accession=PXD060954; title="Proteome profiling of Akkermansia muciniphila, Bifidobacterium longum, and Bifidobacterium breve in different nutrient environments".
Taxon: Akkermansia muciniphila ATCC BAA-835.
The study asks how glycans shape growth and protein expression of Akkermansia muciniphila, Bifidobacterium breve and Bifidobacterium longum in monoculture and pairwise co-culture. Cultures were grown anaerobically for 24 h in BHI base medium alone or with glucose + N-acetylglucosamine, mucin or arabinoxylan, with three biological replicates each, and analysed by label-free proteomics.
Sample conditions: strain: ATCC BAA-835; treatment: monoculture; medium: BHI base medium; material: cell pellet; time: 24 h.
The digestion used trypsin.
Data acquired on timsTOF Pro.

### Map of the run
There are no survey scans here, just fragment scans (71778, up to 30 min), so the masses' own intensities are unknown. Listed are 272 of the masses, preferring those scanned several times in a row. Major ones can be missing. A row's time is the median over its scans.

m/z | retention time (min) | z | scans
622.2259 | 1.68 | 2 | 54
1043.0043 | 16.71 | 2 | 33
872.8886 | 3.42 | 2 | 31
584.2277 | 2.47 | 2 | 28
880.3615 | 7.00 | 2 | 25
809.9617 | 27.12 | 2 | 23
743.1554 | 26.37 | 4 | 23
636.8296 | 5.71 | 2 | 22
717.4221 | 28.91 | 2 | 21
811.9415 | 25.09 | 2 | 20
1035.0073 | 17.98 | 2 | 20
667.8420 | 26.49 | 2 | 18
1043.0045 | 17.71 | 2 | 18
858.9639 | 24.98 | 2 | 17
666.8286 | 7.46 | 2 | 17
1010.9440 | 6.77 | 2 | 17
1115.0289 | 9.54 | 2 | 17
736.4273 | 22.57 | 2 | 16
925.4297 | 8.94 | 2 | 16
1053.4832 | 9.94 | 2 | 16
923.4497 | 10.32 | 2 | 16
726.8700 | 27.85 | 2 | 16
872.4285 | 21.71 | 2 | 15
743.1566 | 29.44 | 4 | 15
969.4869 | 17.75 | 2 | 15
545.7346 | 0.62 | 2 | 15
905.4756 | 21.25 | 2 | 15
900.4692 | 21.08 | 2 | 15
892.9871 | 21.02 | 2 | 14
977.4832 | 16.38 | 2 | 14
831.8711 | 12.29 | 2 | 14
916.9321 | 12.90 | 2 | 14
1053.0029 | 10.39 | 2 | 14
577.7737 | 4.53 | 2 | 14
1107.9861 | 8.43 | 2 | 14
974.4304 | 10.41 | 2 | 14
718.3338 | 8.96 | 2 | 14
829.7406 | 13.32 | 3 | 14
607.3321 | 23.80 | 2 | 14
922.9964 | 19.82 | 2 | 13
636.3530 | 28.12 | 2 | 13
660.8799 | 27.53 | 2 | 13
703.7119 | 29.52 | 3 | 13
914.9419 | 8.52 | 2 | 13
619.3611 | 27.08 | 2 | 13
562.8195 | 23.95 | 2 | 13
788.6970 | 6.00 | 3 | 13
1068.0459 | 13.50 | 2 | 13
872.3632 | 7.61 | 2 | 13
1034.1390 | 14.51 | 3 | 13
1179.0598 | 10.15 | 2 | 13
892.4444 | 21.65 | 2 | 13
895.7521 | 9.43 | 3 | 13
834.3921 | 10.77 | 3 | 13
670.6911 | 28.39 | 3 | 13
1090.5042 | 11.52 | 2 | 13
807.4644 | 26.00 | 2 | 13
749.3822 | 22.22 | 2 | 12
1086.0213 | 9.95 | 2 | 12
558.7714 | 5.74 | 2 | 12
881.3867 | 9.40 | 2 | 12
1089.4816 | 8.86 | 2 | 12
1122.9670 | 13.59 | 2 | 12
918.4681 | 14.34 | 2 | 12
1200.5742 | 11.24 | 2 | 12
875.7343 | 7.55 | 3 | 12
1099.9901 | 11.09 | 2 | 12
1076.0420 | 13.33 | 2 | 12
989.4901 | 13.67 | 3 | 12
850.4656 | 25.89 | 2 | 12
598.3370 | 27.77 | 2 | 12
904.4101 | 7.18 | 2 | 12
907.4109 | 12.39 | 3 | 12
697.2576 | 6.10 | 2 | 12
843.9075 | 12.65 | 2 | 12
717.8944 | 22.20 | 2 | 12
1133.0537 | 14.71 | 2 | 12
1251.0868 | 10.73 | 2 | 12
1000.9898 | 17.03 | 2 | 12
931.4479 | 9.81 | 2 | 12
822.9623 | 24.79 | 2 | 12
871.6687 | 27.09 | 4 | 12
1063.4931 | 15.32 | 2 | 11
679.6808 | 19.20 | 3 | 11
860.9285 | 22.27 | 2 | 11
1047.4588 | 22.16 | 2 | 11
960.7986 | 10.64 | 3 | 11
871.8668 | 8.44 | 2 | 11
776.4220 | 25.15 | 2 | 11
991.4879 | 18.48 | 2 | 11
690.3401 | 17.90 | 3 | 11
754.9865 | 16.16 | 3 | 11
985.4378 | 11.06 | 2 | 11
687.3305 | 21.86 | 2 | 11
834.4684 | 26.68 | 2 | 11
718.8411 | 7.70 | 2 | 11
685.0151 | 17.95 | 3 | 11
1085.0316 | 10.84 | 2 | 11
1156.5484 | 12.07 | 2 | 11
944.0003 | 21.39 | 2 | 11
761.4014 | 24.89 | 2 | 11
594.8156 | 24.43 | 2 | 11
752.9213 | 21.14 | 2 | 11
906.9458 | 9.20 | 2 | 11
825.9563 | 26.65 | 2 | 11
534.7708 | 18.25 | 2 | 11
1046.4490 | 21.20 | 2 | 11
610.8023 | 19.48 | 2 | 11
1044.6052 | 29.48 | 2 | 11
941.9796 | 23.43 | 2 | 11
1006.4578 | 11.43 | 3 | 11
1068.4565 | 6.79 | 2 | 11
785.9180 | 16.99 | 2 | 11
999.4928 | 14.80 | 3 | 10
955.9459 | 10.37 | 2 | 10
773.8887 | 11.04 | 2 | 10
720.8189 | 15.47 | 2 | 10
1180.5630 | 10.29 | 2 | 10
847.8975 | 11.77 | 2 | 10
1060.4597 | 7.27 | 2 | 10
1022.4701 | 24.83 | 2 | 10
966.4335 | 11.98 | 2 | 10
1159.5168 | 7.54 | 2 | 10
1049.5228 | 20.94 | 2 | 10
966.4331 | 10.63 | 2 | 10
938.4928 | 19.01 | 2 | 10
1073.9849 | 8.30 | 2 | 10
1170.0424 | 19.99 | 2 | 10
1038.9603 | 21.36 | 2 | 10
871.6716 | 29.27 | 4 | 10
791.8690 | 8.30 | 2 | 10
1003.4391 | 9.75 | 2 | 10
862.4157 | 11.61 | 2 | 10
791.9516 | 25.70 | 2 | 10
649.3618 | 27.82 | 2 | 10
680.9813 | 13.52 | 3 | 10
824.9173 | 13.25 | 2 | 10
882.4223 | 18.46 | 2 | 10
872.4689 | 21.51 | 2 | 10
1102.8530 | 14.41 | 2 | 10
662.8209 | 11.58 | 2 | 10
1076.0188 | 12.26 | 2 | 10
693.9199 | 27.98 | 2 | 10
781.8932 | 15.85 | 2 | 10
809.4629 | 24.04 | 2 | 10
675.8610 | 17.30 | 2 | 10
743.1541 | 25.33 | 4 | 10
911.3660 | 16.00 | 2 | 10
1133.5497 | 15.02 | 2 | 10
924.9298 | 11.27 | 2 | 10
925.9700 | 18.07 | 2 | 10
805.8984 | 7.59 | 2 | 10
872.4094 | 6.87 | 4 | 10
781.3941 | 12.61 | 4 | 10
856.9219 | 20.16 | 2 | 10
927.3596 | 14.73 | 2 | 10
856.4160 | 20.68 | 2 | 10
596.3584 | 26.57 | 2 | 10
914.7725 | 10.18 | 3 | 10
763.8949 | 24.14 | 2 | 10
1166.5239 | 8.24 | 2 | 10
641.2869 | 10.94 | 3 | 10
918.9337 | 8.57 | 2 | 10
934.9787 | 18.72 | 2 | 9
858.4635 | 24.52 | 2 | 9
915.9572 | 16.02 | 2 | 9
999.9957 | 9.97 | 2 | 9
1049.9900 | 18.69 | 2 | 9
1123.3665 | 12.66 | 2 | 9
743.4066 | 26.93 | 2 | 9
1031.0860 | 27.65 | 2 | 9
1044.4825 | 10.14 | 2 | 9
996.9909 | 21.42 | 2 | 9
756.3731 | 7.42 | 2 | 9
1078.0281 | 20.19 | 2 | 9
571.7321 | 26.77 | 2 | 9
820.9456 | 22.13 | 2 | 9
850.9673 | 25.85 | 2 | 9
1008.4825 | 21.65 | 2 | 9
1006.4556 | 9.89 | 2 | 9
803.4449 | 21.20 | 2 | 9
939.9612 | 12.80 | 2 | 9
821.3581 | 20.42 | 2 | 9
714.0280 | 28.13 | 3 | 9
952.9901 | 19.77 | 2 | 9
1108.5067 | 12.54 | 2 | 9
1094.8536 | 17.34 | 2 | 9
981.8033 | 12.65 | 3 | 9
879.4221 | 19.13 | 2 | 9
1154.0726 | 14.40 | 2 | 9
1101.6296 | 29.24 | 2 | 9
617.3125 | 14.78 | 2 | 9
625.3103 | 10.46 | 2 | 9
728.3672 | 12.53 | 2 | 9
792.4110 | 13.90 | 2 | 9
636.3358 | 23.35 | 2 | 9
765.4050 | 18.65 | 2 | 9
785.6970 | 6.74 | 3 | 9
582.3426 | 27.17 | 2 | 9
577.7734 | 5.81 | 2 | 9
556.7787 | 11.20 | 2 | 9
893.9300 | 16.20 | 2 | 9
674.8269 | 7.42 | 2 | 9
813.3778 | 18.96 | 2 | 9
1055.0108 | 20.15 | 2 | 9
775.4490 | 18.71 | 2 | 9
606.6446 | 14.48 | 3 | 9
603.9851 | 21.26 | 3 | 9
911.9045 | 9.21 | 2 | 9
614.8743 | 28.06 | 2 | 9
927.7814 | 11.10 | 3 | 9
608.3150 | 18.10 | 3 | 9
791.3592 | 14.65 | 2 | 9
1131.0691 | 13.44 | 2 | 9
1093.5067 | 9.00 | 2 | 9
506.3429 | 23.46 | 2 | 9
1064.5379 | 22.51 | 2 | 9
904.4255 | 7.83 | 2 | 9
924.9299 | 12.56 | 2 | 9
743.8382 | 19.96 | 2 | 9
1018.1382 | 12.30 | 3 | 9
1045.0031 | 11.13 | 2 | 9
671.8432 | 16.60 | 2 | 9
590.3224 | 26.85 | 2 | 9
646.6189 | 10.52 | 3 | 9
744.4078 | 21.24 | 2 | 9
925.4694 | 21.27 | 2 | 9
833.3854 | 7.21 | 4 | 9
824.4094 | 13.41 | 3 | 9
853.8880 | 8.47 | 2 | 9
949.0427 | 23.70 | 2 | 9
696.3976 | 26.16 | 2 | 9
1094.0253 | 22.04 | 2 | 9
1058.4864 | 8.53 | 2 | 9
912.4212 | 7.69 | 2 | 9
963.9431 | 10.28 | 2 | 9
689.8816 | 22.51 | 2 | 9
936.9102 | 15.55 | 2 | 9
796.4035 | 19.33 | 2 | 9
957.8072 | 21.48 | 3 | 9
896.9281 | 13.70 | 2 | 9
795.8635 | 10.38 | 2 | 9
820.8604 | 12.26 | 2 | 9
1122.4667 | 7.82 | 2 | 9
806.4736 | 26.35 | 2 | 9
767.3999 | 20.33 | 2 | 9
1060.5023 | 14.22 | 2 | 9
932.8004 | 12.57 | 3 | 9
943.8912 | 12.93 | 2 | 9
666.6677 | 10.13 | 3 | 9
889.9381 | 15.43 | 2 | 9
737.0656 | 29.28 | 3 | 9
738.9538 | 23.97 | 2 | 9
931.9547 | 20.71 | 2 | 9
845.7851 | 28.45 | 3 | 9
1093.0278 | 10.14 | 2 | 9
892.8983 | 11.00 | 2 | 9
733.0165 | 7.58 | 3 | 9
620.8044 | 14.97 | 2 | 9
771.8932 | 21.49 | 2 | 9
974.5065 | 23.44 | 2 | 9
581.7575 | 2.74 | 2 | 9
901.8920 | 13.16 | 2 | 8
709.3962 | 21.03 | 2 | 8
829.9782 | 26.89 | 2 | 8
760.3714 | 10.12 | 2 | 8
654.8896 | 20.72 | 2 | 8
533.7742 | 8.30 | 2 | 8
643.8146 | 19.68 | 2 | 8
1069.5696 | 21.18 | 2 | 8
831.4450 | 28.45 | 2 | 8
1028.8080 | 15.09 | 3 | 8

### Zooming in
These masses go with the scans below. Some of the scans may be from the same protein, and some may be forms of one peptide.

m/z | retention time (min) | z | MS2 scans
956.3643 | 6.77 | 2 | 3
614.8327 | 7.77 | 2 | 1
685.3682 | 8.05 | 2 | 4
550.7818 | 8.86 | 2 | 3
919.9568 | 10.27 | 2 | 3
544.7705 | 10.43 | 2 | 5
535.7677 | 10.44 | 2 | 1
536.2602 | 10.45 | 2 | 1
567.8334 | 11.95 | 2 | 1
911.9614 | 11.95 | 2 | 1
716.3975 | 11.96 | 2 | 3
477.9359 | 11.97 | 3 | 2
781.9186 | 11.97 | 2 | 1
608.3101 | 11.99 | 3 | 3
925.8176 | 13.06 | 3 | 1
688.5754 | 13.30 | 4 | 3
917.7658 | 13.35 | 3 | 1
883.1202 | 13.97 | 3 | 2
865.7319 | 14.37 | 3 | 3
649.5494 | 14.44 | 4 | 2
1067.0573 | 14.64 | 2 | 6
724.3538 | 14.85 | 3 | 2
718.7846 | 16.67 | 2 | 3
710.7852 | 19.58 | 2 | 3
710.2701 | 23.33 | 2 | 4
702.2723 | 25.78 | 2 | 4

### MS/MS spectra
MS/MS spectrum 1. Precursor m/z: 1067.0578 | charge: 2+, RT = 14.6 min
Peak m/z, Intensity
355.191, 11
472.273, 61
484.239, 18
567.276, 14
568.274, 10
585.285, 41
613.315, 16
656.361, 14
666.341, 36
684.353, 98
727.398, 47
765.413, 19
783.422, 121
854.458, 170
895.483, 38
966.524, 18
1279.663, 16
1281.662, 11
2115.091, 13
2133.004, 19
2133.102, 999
Ions assigned: y4 at 472.273; y7 at 727.398; y9 at 895.483; y10 at 966.524; y13 at 1279.663; b4 at 355.191; b5 at 484.239; b6 at 585.285; b7 at 684.353; b8 at 783.422; b9 at 854.458; y6-NH3 at 613.315; b6-H2O at 567.276; b7-H2O at 666.341; b8-H2O at 765.413; a7 at 656.361; p at 2133.102; b6-H2O isotope at 568.274
Assignment: APVSETVVAPSEAPAPSAPVEK (fairly high)

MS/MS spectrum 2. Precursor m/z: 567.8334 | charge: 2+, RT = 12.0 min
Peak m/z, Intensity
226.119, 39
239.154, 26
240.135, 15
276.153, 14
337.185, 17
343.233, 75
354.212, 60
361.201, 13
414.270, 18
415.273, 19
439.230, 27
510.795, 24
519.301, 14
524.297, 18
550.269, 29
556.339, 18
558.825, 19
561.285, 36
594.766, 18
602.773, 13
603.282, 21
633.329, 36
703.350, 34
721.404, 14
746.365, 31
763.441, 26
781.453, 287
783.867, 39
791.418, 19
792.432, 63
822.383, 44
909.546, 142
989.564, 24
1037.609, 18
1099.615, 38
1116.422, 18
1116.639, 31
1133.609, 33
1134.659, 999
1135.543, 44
Ions assigned: y3 at 343.233; y4 at 414.270; y6 at 556.339; y8 at 781.453; y9 at 909.546; y10 at 1037.609; y10 2+ at 519.301; b2 at 226.119; b3 at 354.212; b7 at 721.404; b7 2+ at 361.201; b8 at 792.432; y10-NH3 2+ at 510.795; b3-NH3 at 337.185; b6-NH3 at 633.329; p-H2O 2+ at 558.825; p at 1134.659; internal-AAP at 240.135; internal-PQAAA at 439.230
Assignment: PQKPQAAAPVK (high)

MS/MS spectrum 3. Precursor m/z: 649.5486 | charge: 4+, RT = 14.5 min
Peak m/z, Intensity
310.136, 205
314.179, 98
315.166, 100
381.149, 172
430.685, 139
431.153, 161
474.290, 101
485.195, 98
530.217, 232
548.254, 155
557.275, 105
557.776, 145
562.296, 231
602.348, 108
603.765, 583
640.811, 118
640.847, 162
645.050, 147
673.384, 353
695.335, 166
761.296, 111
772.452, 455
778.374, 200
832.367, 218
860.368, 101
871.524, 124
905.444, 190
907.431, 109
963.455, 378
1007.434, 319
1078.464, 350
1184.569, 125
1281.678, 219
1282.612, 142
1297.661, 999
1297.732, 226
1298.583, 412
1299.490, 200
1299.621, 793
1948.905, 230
Ions assigned: y5 at 562.296; y7 at 778.374; y10 at 963.455; y14 2+ at 695.335; b7 at 761.296; b7 2+ at 381.149; b8 at 860.368; b8 2+ at 430.685; b9 at 1007.434; b10 at 1078.464; b11 2+ at 603.765; y8-NH3 at 832.367; p-H2O 4+ at 645.050; internal-TVGG at 315.166
Assignment: HEQHGGDVFAQPETVGGASEGPFNK (fairly high)

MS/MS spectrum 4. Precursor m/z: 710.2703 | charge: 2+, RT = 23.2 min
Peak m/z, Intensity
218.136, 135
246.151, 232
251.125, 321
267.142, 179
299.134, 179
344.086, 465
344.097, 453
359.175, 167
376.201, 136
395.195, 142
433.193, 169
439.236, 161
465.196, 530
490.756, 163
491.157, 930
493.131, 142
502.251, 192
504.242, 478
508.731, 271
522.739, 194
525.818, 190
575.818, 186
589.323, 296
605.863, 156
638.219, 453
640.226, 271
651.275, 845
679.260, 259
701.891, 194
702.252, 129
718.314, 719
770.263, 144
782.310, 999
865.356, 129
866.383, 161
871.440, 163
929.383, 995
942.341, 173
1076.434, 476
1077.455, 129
Ions assigned: y2 at 246.151; y4 at 504.242; y5 at 651.275; y6 at 782.310; y7 at 929.383; y7 2+ at 465.196; y8 at 1076.434; b3 at 344.086; b4 at 491.157; b5 at 638.219; y6-CH4SO at 718.314; y7-CH4SO 2+ at 433.193
Assignment: C(+39.99)AEFFMM(+15.99)EEAR (medium)

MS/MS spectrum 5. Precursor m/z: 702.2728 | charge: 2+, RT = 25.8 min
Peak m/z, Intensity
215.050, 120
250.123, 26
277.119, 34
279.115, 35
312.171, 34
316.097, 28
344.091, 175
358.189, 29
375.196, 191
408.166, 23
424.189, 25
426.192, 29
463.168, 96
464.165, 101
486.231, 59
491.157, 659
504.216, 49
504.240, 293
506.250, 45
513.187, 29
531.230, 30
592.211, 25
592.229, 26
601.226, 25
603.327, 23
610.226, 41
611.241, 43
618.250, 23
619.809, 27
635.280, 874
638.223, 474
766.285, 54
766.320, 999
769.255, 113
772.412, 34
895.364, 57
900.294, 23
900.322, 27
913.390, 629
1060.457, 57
Ions assigned: y3 at 375.196; y4 at 504.240; y5 at 635.280; y6 at 766.320; y7 at 913.390; y8 at 1060.457; b2 at 215.050; b3 at 344.091; b4 at 491.157; b5 at 638.223; b6 at 769.255; y4-H2O at 486.231; y5-NH3 at 618.250; y7-H2O at 895.364; a3 at 316.097; internal-EF at 277.119; internal-FM at 279.115; internal-EFF at 424.189
Assignment: C(+39.99)AEFFMMEEAR (medium)

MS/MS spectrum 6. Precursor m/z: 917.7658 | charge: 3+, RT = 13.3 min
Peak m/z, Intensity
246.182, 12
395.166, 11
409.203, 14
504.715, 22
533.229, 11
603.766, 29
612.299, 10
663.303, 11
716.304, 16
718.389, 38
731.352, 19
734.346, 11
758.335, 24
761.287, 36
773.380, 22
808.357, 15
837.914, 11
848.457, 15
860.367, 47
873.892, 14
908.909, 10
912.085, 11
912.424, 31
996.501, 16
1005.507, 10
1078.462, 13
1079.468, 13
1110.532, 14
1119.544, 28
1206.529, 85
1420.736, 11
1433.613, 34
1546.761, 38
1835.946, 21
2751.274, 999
Relative to scan 3, the neutral mass is about 156.11 Da heavier. The peaks in common include scan 3's b7, b8, b10 and b11 2+. Shifted by that mass, divided by the ion's charge: that scan's y10 to 1119.544 (y11 here), y14 2+ to 773.380 (y15 2+ here).
Ions assigned: y6 at 718.389; y9 at 1005.507; y11 at 1119.544; y15 2+ at 773.380; y22 2+ at 1110.532; b3 at 395.166; b7 at 761.287; b8 at 860.367; b10 at 1078.462; b11 at 1206.529; b11 2+ at 603.766; b17 2+ at 873.892; b14-H2O 2+ at 758.335; b15-NH3 2+ at 808.357; p-NH3 3+ at 912.085; p at 2751.274; p-NH3 3+ isotope at 912.424; b10 isotope at 1079.468
Assignment: HEQHGGDVFAQPETVGGASEGPFNKR (fairly high)

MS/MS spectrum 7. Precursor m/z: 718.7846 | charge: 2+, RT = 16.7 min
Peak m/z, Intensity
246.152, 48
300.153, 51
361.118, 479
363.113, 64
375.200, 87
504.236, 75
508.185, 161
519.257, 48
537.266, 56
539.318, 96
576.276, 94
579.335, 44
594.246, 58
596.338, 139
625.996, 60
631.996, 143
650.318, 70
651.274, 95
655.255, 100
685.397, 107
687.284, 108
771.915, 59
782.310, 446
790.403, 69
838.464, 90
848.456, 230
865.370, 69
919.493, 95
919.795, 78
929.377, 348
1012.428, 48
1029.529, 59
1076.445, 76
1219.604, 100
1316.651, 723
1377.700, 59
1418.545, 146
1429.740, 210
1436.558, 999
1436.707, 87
Ions assigned: y2 at 246.152; y3 at 375.200; y4 at 504.236; y5 at 651.274; y6 at 782.310; y7 at 929.377; y8 at 1076.445; b3 at 361.118; b4 at 508.185; b5 at 655.255; y9-H2O 2+ at 594.246; p at 1436.558
Assignment: C(+57.02)AEFFMM(+15.99)EEAR (fairly high)
Likely also present: ELGPGTGLLPGDQAYEGRPVK, 3+, precursor 718.71. Ions: b3 at 300.153; y6 at 685.397; b9 at 838.464; y7 at 848.456; y8 at 919.493; y11 at 1219.604; y12 at 1316.651; y13 at 1429.740

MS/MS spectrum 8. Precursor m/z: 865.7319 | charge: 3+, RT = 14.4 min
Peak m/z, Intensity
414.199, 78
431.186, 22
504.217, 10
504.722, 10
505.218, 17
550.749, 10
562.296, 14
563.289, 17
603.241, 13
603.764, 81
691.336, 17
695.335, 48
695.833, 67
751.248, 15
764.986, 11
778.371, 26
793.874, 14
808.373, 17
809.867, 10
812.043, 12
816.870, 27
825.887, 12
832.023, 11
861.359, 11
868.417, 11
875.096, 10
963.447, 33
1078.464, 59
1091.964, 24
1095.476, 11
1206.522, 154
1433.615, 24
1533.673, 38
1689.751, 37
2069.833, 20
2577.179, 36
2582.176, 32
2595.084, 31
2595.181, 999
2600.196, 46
The same neutral mass as scan 3, in a different charge state and at about the same time. Recurring here: scan 3's b10, b11 2+, y5, y7, y10 and y14 2+.
Ions assigned: y5 at 562.296; y6 at 691.336; y7 at 778.371; y10 at 963.447; y14 2+ at 695.335; y17 2+ at 868.417; b9 2+ at 504.217; b10 at 1078.464; b11 at 1206.522; b11 2+ at 603.764; b14 at 1533.673; b15 2+ at 816.870; b16 at 1689.751; p at 2595.181; b9 2+ isotope at 504.722; y14 2+ isotope at 695.833
Assignment: HEQHGGDVFAQPETVGGASEGPFNK (fairly high)

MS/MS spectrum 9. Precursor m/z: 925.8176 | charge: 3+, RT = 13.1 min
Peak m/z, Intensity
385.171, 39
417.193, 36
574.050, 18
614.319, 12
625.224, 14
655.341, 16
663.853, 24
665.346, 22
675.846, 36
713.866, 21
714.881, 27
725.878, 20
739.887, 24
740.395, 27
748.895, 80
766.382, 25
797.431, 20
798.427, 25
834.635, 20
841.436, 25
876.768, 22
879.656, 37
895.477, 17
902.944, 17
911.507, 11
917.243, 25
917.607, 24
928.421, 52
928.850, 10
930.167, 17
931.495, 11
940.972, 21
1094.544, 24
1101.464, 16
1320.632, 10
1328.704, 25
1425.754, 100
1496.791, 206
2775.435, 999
Relative to scan 1, the neutral mass is about 642.33 Da heavier. Shared peaks include scan 1's y9. Shifted by that mass: scan 1's b8 to 1425.754 (b14 here), b9 to 1496.791 (b15 here).
Ions assigned: y8 at 798.427; y9 at 895.477; y14 2+ at 675.846; b12 2+ at 614.319; b13 2+ at 663.853; b14 at 1425.754; b15 at 1496.791; b15 2+ at 748.895; b16 2+ at 797.431; b19 2+ at 940.972; b13-NH3 2+ at 655.341; b15-H2O 2+ at 739.887; b15-NH3 2+ at 740.395; p at 2775.435; internal-APSE at 385.171; internal-VSET at 417.193
Assignment: KAADEKAPVSETVVAPSEAPAPSAPVEK (fairly high)

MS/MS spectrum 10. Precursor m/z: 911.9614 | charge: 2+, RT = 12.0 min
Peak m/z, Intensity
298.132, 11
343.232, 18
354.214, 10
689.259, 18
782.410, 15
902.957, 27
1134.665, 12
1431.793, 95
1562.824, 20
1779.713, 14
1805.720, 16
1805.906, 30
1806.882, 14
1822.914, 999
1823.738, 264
Ions assigned: y3 at 343.232; y11 at 1134.665; y14 at 1431.793; y15 at 1562.824; b6 at 689.259; p-H2O 2+ at 902.957; p at 1822.914
Assignment: EMMPEAPQKPQAAAPVK (fairly high)

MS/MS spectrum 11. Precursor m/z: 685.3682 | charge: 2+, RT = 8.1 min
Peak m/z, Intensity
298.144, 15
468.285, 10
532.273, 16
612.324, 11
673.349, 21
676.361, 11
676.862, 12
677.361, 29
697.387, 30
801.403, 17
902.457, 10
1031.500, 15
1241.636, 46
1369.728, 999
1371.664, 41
Ions assigned: y7 at 673.349; y9 at 801.403; y10 at 902.457; y11 at 1031.500; y13 at 1241.636; b4 at 468.285; b7 at 697.387; b13 2+ at 612.324; b11-H2O 2+ at 532.273; p-H2O 2+ at 676.361; p-NH3 2+ at 676.862; p at 1369.728
Assignment: KPLETGAPEASAAK (fairly high)

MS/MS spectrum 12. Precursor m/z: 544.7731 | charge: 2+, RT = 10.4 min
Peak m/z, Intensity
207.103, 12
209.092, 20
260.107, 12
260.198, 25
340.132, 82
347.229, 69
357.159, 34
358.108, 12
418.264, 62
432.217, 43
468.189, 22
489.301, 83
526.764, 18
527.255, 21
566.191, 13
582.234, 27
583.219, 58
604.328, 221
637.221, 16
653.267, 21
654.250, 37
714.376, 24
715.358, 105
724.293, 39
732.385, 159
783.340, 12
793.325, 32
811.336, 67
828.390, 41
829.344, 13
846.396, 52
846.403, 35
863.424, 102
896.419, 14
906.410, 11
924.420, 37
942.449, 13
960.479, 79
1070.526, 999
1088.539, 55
Ions assigned: y2 at 260.198; y3 at 347.229; y4 at 418.264; y5 at 489.301; y6 at 604.328; y7 at 732.385; y8 at 863.424; y8 2+ at 432.217; y9 at 960.479; b3 at 357.159; b8 at 829.344; y7-H2O at 714.376; y7-NH3 at 715.358; y8-NH3 at 846.403; b2-NH3 at 209.092; b3-NH3 at 340.132; b4-NH3 at 468.189; b5-H2O at 582.234; b5-NH3 at 583.219; b6-H2O at 653.267; b6-NH3 at 654.250; b8-H2O at 811.336; b9-H2O at 924.420; p at 1088.539; internal-MQ at 260.107
Assignment: QPMQDAASLK (high)

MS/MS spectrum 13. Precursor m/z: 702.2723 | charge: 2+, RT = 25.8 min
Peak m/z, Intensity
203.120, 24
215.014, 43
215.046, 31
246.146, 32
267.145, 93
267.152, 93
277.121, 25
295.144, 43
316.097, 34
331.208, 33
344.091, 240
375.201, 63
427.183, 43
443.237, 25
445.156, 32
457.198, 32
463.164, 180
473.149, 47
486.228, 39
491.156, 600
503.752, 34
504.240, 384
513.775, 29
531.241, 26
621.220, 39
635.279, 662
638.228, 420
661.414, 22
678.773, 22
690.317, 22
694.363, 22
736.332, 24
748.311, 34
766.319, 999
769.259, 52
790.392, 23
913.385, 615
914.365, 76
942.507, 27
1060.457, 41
Ions assigned: y3 at 375.201; y4 at 504.240; y5 at 635.279; y6 at 766.319; y7 at 913.385; y7 2+ at 457.198; y8 at 1060.457; b2 at 215.046; b3 at 344.091; b4 at 491.156; b5 at 638.228; b6 at 769.259; y4-H2O at 486.228; y6-H2O at 748.311; b4-H2O at 473.149; a3 at 316.097; a4 at 463.164; internal-FF at 295.144
Assignment: C(+39.99)AEFFMMEEAR (medium)

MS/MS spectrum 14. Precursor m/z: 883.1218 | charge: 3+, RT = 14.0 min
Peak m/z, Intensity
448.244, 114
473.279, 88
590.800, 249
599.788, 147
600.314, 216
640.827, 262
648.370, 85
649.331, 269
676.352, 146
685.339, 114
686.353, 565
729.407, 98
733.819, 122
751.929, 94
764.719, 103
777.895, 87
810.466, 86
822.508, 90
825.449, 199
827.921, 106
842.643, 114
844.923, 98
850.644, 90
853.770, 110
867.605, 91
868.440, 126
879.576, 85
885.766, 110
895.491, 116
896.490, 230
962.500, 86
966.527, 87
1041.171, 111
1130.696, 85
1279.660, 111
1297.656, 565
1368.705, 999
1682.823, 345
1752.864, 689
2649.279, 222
Relative to scan 9, this peptide measures about 128.09 Da lighter. The peaks in common include that scan's y9. Moved by the same mass: scan 9's b14 to 1297.656 (b13 here), b15 to 1368.705 (b14 here).
Ions assigned: y9 at 895.491; y9 2+ at 448.244; y10 at 966.527; y13 at 1279.660; y17 2+ at 825.449; b13 at 1297.656; b13 2+ at 649.331; b14 at 1368.705; b18 at 1752.864; b12-H2O 2+ at 590.800; b13-NH3 2+ at 640.827; b14-NH3 2+ at 676.352
Assignment: AADEKAPVSETVVAPSEAPAPSAPVEK (low)

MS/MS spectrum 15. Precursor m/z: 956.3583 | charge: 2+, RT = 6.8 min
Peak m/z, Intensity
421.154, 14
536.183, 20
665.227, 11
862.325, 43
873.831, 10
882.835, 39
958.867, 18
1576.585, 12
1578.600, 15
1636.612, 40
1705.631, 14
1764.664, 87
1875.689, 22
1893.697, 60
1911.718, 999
Ions assigned: y4 at 421.154; y5 at 536.183; y6 at 665.227; y14 at 1636.612; y15 2+ at 862.325; b14 at 1578.600; b16 at 1764.664; b16 2+ at 882.835; y15-H2O at 1705.631; b16-H2O 2+ at 873.831; p at 1911.718
Assignment: TSSPEEERDSEEDSGEE (fairly high)

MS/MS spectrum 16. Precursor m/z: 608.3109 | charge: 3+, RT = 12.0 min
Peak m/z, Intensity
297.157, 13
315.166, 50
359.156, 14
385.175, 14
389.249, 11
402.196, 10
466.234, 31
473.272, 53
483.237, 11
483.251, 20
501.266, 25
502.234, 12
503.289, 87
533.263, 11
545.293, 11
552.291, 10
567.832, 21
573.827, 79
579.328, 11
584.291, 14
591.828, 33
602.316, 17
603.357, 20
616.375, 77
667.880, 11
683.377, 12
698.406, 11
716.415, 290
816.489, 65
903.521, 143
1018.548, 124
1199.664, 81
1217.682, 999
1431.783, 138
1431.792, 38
Ions assigned: y11 2+ at 567.832; y12 2+ at 603.357; y13 2+ at 667.880; y14 at 1431.792; y14 2+ at 716.415; p-H2O 3+ at 602.316
Assignment: EMMPEAPQKPQAAAPVK (fairly high)

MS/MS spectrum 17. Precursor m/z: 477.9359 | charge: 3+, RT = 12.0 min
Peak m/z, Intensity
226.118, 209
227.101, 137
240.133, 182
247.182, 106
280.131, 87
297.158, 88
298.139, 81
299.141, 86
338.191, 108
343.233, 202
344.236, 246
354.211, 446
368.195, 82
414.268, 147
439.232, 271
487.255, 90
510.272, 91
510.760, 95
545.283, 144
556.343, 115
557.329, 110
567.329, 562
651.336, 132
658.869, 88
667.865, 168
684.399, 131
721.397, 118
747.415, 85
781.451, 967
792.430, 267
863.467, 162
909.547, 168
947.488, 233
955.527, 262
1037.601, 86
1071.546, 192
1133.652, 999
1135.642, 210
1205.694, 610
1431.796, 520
Relative to scan 2, the neutral mass is about 297.13 Da heavier. The peaks in common include that scan's y3, y4, y6, y8, y9 and y10. Shifted by that mass, divided by the ion's charge: that scan's b3 to 651.336 (b6 here), y10 2+ to 667.865 (y13 2+ here).
Ions assigned: y3 at 343.233; y4 at 414.268; y6 at 556.343; y7 at 684.399; y8 at 781.451; y9 at 909.547; y10 at 1037.601; y12 at 1205.694; y13 2+ at 667.865; b2 at 227.101; b3 at 298.139; b6 at 651.336; b9 at 947.488; b11 2+ at 545.283; y13-H2O 2+ at 658.869; b3-H2O at 280.131; b11-H2O at 1071.546; internal-PQ at 226.118; internal-AAP at 240.133; internal-PQK at 354.211
Assignment: PEAPQKPQAAAPVK (high)

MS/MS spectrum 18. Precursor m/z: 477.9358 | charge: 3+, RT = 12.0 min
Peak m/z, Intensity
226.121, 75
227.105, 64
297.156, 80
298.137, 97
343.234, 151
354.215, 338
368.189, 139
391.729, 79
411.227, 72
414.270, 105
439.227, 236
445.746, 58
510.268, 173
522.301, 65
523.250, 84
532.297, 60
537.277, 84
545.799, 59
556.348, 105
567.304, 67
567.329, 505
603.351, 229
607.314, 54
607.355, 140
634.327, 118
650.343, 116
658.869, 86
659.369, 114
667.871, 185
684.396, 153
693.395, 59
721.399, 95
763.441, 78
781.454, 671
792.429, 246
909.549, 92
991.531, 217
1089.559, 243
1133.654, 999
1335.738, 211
Same precursor as scan 17 and at about the same time. Shared peaks include that scan's b3, y3, y4, y6, y7, y8, y9 and y13 2+.
Ions assigned: y3 at 343.234; y4 at 414.270; y6 at 556.348; y7 at 684.396; y8 at 781.454; y9 at 909.549; y12 2+ at 603.351; y13 2+ at 667.871; b2 at 227.105; b3 at 298.137; b5 at 523.250; b11 at 1089.559; y13-H2O 2+ at 658.869; y13-NH3 2+ at 659.369; b6-NH3 at 634.327; internal-APQ at 297.156; internal-PQK at 354.215; internal-PQAA at 368.189; internal-PQAAA at 439.227
Assignment: PEAPQKPQAAAPVK (high)

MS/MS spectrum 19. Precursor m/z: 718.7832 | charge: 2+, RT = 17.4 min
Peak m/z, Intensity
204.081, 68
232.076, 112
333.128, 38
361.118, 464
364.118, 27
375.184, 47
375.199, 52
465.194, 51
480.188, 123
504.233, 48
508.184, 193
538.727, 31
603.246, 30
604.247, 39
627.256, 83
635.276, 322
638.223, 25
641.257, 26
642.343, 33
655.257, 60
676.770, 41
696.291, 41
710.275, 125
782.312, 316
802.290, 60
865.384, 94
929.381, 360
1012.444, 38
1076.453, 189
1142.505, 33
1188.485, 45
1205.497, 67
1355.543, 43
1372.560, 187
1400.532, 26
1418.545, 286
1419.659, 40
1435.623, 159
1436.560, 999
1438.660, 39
The same precursor as scan 7. A modification may sit on another residue here, which would move the fragments between the two sites. The peaks in common include scan 7's b3, b4, b5, y3, y4, y6, y7 and y8.
Ions assigned: y3 at 375.199; y4 at 504.233; y5 at 635.276; y6 at 782.312; y7 at 929.381; y7 2+ at 465.194; y8 at 1076.453; y8 2+ at 538.727; y9 at 1205.497; y9 2+ at 603.246; b2 at 232.076; b3 at 361.118; b4 at 508.184; b5 at 655.257; b6 at 802.290; y7-CH4SO at 865.384; y9-NH3 at 1188.485; a2 at 204.081; a3 at 333.128; a4 at 480.188; a5 at 627.256; p-NH3 2+ at 710.275; p at 1436.560
Assignment: C(+57.02)AEFFM(+15.99)MEEAR (high)

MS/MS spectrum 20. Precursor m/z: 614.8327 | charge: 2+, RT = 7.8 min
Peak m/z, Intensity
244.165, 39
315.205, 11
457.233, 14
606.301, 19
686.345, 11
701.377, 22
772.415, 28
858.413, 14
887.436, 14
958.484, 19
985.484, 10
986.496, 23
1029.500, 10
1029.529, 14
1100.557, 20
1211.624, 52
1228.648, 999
Ions assigned: y2 at 244.165; y3 at 315.205; y7 at 701.377; y8 at 772.415; y9 at 887.436; y10 at 958.484; y11 at 1029.529; y12 at 1100.557; b5 at 457.233; b8 at 686.345; b11 at 985.484; p at 1228.648
Assignment: KAAADAASVEAPK (fairly high)

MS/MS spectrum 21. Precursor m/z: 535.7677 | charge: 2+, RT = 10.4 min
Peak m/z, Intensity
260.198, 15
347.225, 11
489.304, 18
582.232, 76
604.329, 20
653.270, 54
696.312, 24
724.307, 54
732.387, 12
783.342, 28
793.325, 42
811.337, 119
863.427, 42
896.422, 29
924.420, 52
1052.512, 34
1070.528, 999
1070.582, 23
Ions assigned: no ion series assigned
Assignment: not identified

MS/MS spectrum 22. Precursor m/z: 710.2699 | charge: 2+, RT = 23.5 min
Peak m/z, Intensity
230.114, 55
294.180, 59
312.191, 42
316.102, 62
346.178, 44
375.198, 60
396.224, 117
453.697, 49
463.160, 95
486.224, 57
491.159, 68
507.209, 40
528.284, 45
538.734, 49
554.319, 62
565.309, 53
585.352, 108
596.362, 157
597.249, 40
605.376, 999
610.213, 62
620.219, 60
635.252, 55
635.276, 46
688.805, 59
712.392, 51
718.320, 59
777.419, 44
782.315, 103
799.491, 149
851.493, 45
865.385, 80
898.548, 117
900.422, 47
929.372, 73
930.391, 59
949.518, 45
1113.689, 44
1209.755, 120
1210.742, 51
Against scan 19, the neutral mass is about 17.03 Da lighter. Recurring here: scan 19's y3, y5, y6, y7 and y8 2+. Shifted by that mass: that scan's b4 to 491.159.
Ions assigned: y3 at 375.198; y5 at 635.276; y6 at 782.315; y7 at 929.372; y8 2+ at 538.734; b4 at 491.159; y4-H2O at 486.224; y6-CH4SO at 718.320; y7-CH4SO at 865.385; b5-H2O at 620.219; a3 at 316.102; a4 at 463.160
Assignment: C(+39.99)AEFFM(+15.99)MEEAR (medium); or C(+39.99)AEFFMM(+15.99)EEAR (very low)

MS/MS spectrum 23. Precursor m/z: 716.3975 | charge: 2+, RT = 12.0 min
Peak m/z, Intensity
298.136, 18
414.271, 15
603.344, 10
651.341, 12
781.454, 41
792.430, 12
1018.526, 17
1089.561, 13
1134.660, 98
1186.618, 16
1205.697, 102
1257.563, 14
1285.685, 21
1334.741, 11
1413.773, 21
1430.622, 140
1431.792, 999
The same neutral mass as scan 18, at another charge and at about the same time. Recurring here: scan 18's b3, b11, y4, y8 and y12 2+.
Ions assigned: y4 at 414.271; y8 at 781.454; y11 at 1134.660; y12 at 1205.697; y12 2+ at 603.344; y13 at 1334.741; b3 at 298.136; b6 at 651.341; b10 at 1018.526; b11 at 1089.561; b12 at 1186.618; b13 at 1285.685; p at 1431.792
Assignment: PEAPQKPQAAAPVK (high)

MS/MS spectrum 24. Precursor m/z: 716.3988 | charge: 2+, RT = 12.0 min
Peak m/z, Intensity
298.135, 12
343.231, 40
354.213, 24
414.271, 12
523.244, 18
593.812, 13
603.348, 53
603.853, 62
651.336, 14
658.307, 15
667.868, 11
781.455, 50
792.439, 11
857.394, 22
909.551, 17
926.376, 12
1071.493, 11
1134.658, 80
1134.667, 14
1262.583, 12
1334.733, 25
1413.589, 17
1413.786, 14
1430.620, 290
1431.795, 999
Same neutral mass as scan 18, at another charge and at about the same time. Recurring here: that scan's b3, b5, y3, y4, y8, y9, y12 2+ and y13 2+.
Ions assigned: y3 at 343.231; y4 at 414.271; y8 at 781.455; y9 at 909.551; y11 at 1134.667; y12 2+ at 603.348; y13 at 1334.733; y13 2+ at 667.868; b3 at 298.135; b5 at 523.244; b6 at 651.336; b12 2+ at 593.812; y12 2+ isotope at 603.853
Assignment: PEAPQKPQAAAPVK (high)

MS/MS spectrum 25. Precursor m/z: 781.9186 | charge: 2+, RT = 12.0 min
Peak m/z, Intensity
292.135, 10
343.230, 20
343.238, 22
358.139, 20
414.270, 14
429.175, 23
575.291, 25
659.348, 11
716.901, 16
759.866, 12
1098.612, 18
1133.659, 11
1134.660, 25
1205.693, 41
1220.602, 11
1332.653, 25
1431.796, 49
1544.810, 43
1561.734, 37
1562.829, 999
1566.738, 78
Compared with scan 17, this peptide measures about 131.04 Da heavier. Recurring here: that scan's y3, y4 and y12. Shifted by that mass: scan 17's b2 to 358.139 (b3 here), b3 to 429.175 (b4 here).
Ions assigned: y3 at 343.238; y4 at 414.270; y11 at 1134.660; y12 at 1205.693; y14 at 1431.796; b3 at 358.139; b4 at 429.175; b11 2+ at 575.291; b12 at 1220.602; b13 2+ at 659.348; p at 1562.829
Assignment: MPEAPQKPQAAAPVK (fairly high)

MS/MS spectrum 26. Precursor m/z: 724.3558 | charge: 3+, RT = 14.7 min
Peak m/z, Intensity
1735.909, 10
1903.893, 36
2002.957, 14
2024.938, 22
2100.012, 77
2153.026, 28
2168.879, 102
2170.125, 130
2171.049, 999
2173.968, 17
Ions assigned: no ion series assigned
Assignment: no peptide assigned

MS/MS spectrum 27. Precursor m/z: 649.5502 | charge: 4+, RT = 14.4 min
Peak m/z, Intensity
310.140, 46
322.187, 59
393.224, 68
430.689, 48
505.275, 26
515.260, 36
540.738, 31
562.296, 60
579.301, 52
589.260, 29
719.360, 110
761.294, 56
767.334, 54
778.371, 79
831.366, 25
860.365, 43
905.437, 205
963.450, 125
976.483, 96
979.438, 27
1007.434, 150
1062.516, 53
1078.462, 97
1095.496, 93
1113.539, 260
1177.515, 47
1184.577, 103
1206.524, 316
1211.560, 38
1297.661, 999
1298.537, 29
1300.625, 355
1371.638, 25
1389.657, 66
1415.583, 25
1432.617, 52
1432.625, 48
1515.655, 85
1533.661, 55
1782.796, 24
The same neutral mass as scan 8, at another charge and at about the same time. Recurring here: scan 8's b10, b11, b14, y5, y7 and y10.
Ions assigned: y4 at 505.275; y5 at 562.296; y7 at 778.371; y10 at 963.450; y11 at 1062.516; y14 at 1389.657; b7 at 761.294; b8 at 860.365; b8 2+ at 430.689; b9 at 1007.434; b10 at 1078.462; b11 at 1206.524; b13 at 1432.625; b14 at 1533.661; b14 2+ at 767.334; y14-H2O at 1371.638; b13-NH3 at 1415.583; b14-H2O at 1515.655; a9 at 979.438
Assignment: HEQHGGDVFAQPETVGGASEGPFNK (fairly high)

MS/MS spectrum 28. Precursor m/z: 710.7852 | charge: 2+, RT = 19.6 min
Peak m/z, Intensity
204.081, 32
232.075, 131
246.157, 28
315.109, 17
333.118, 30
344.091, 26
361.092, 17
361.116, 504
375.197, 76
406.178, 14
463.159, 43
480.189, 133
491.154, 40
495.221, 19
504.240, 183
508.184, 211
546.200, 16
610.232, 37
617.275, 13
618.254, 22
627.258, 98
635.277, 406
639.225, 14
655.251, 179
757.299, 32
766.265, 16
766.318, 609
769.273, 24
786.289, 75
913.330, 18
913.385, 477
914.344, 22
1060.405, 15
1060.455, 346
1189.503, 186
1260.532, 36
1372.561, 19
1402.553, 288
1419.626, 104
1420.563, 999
Compared with scan 19, this peptide measures about 16.00 Da lighter. The peaks in common include scan 19's b2, b3, b4, b5, y3, y4 and y5. Moved by the same mass: scan 19's b6 to 786.289, y6 to 766.318, y7 to 913.385, y8 to 1060.455, y9 to 1189.503.
Ions assigned: y2 at 246.157; y3 at 375.197; y4 at 504.240; y5 at 635.277; y6 at 766.318; y7 at 913.385; y8 at 1060.455; y9 at 1189.503; y10 at 1260.532; b2 at 232.075; b3 at 361.116; b4 at 508.184; b5 at 655.251; b6 at 786.289; y5-NH3 at 618.254; a2 at 204.081; a3 at 333.118; a4 at 480.189; a5 at 627.258; p at 1420.563; internal-AEFF at 495.221
Assignment: C(+57.02)AEFFMMEEAR (high)

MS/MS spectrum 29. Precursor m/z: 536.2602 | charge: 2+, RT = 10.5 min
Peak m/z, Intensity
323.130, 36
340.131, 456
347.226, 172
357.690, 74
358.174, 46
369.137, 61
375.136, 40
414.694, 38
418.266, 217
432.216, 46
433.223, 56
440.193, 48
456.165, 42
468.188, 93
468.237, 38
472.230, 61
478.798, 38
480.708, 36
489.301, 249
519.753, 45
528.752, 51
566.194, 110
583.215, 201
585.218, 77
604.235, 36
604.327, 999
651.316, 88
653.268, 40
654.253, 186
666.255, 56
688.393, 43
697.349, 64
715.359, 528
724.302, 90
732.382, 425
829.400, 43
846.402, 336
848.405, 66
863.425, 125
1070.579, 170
Relative to scan 12, this peptide measures about 17.03 Da lighter. The peaks in common include that scan's y3, y4, y5, y6, y7, y8 and y8 2+. Shifted by that mass: scan 12's b3 to 340.131.
Ions assigned: y3 at 347.226; y4 at 418.266; y5 at 489.301; y6 at 604.327; y7 at 732.382; y8 at 863.425; y8 2+ at 432.216; b3 at 340.131; b4 at 468.188; b5 at 583.215; b6 at 654.253; y7-NH3 at 715.359; y7-H2O 2+ at 357.690; y8-NH3 at 846.402; y9-NH3 2+ at 472.230; b5-NH3 at 566.194; a4 at 440.193
Assignment: (-17.03)-QPMQDAASLK (high)

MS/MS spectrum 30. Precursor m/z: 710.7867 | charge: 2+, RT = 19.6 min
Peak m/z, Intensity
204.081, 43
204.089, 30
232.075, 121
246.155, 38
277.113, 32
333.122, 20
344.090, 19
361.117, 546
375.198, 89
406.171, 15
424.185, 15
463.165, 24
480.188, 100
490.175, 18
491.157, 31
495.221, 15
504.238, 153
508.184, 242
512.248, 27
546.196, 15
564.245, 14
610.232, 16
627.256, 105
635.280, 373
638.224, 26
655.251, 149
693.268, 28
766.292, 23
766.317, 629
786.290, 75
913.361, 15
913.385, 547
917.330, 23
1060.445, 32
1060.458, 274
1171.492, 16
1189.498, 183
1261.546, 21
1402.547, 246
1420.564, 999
Same precursor as scan 28 and at about the same time. Recurring here: scan 28's y2, y3, y4, y5, y6, y7, y8 and y9.
Ions assigned: y2 at 246.155; y3 at 375.198; y4 at 504.238; y5 at 635.280; y6 at 766.317; y7 at 913.385; y8 at 1060.458; y9 at 1189.498; b2 at 232.075; b3 at 361.117; b4 at 508.184; b5 at 655.251; b6 at 786.290; b7 at 917.330; y9-H2O at 1171.492; b4-H2O at 490.175; a2 at 204.081; a3 at 333.122; a4 at 480.188; a5 at 627.256; p at 1420.564; internal-EFF at 424.185; internal-AEFF at 495.221
Assignment: C(+57.02)AEFFMMEEAR (high)

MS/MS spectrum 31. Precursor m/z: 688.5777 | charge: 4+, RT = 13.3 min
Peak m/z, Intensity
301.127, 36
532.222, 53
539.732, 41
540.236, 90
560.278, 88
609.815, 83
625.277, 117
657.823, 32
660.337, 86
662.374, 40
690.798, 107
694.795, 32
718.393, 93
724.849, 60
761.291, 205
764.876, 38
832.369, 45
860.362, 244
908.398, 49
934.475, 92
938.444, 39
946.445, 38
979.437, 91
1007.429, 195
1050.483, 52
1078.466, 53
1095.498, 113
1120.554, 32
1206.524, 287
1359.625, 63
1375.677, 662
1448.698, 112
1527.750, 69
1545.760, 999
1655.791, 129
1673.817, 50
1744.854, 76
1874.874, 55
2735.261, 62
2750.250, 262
The same neutral mass as scan 6, at another charge and at about the same time. Shared peaks include that scan's b7, b8, b10, b11 and y6.
Ions assigned: y6 at 718.393; y8 at 934.475; y11 2+ at 560.278; y12 2+ at 609.815; y13 2+ at 660.337; y14 at 1448.698; y14 2+ at 724.849; y15 at 1545.760; y16 at 1673.817; y17 at 1744.854; b4 at 532.222; b7 at 761.291; b8 at 860.362; b9 at 1007.429; b10 at 1078.466; b10 2+ at 539.732; b11 at 1206.524; y15-H2O at 1527.750; y15-NH3 2+ at 764.876; y16-H2O at 1655.791; y18-NH3 at 1874.874; a8 at 832.369; a9 at 979.437
Assignment: HEQHGGDVFAQPETVGGASEGPFNKR (fairly high)

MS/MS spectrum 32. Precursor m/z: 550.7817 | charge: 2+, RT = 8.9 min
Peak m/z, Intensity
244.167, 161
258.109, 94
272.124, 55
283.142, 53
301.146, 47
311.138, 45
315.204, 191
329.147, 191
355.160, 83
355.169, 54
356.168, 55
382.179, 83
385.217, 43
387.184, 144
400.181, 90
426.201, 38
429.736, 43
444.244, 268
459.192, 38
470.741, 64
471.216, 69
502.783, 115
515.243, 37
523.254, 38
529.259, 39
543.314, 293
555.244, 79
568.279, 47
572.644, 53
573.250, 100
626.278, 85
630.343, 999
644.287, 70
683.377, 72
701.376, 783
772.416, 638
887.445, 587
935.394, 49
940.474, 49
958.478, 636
Against scan 20, this peptide measures about 128.10 Da lighter. Shared peaks include that scan's y2, y3, y7, y8, y9 and y10.
Ions assigned: y2 at 244.167; y3 at 315.204; y4 at 444.244; y5 at 543.314; y6 at 630.343; y7 at 701.376; y8 at 772.416; y9 at 887.445; y10 at 958.478; b4 at 329.147; b5 at 400.181; b6 at 471.216; y7-H2O at 683.377; y10-H2O at 940.474; y10-H2O 2+ at 470.741; b4-H2O at 311.138; b5-H2O at 382.179; internal-AAD at 258.109; internal-ASVE at 387.184
Assignment: AAADAASVEAPK (high)

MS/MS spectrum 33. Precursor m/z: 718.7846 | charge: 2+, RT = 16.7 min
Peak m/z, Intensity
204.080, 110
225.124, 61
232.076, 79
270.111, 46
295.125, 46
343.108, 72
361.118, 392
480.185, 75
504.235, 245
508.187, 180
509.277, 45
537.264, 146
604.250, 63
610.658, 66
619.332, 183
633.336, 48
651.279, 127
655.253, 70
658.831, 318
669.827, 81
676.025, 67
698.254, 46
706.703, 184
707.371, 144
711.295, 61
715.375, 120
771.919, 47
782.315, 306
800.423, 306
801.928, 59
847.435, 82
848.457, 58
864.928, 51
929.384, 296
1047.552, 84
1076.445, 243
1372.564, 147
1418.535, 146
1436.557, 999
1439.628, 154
Same precursor as scan 7 and at about the same time. Shared peaks include scan 7's b3, b4, b5, y4, y5, y6, y7 and y8.
Ions assigned: y4 at 504.235; y5 at 651.279; y6 at 782.315; y7 at 929.384; y8 at 1076.445; b2 at 232.076; b3 at 361.118; b4 at 508.187; b5 at 655.253; b3-H2O at 343.108; a2 at 204.080; p at 1436.557
Assignment: C(+57.02)AEFFMM(+15.99)EEAR (fairly high)

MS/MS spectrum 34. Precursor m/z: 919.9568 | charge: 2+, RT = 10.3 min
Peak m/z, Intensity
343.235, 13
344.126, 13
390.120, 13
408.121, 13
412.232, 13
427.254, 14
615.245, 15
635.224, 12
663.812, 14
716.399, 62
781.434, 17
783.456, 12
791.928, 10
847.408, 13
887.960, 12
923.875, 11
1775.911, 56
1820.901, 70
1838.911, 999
Ions assigned: y3 at 343.235; y14 2+ at 716.399; b3 at 408.121; b3-CH4SO at 344.126; b3-H2O at 390.120; p-CH4SO 2+ at 887.960; p at 1838.911
Assignment: EMM(+15.99)PEAPQKPQAAAPVK (very low); or EM(+15.99)MPEAPQKPQAAAPVK (very low)

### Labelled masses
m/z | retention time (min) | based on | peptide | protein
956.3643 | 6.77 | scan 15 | TSSPEEERDSEEDSGEE | Uncharacterized protein (B2UR70)
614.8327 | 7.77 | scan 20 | KAAADAASVEAPK | Uncharacterized protein (B2UR70)
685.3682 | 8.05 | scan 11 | KPLETGAPEASAAK | Uncharacterized protein (B2UR70)
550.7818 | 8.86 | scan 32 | AAADAASVEAPK | Uncharacterized protein (B2UR70)
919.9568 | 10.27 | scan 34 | EMM(+15.99)PEAPQKPQAAAPVK (only a guess) | Uncharacterized protein (B2UR70), if the peptide is right
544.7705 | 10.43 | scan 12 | QPMQDAASLK | Uncharacterized protein (B2UR70)
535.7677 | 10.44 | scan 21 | not assigned | -
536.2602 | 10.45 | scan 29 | (-17.03)-QPMQDAASLK | Uncharacterized protein (B2UR70)
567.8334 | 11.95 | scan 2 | PQKPQAAAPVK | Uncharacterized protein (B2UR70)
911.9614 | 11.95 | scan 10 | EMMPEAPQKPQAAAPVK | Uncharacterized protein (B2UR70)
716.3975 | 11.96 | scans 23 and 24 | PEAPQKPQAAAPVK | Uncharacterized protein (B2UR70)
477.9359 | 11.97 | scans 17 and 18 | PEAPQKPQAAAPVK | Uncharacterized protein (B2UR70)
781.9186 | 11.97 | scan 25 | MPEAPQKPQAAAPVK | Uncharacterized protein (B2UR70)
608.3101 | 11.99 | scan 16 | EMMPEAPQKPQAAAPVK | Uncharacterized protein (B2UR70)
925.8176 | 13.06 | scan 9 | KAADEKAPVSETVVAPSEAPAPSAPVEK | Uncharacterized protein (B2UR70)
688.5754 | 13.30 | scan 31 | HEQHGGDVFAQPETVGGASEGPFNKR | Uncharacterized protein (B2UR70)
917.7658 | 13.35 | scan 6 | HEQHGGDVFAQPETVGGASEGPFNKR | Uncharacterized protein (B2UR70)
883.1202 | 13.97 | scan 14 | AADEKAPVSETVVAPSEAPAPSAPVEK (uncertain) | Uncharacterized protein (B2UR70), if the peptide is right
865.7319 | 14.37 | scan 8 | HEQHGGDVFAQPETVGGASEGPFNK | Uncharacterized protein (B2UR70)
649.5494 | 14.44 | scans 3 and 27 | HEQHGGDVFAQPETVGGASEGPFNK | Uncharacterized protein (B2UR70)
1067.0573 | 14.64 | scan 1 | APVSETVVAPSEAPAPSAPVEK | Uncharacterized protein (B2UR70)
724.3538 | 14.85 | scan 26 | not assigned | -
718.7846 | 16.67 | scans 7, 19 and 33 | C(+57.02)AEFFM(+15.99)MEEAR | Uncharacterized protein (B2UR70)
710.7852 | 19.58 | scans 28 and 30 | C(+57.02)AEFFMMEEAR | Uncharacterized protein (B2UR70)
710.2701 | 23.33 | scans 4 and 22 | C(+39.99)AEFFMM(+15.99)EEAR (uncertain) | Uncharacterized protein (B2UR70), if the peptide is right
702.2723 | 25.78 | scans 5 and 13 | C(+39.99)AEFFMMEEAR (uncertain) | Uncharacterized protein (B2UR70), if the peptide is right

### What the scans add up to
- Scans 1, 2, 3, 6, 7, 8, 9, 10, 11, 12, 15, 16, 17, 18, 19, 20, 23, 24, 25, 27, 28, 29, 30, 31, 32 and 33: 14 peptides of Uncharacterized protein (Amuc_1129, B2UR70). These scans cover residues 4-17, 42-54, 78-122, 140-165, 181-190, 232-242 and 257-273 of its 273 residues. Scans 4, 5, 13, 14, 22 and 34 may belong here too.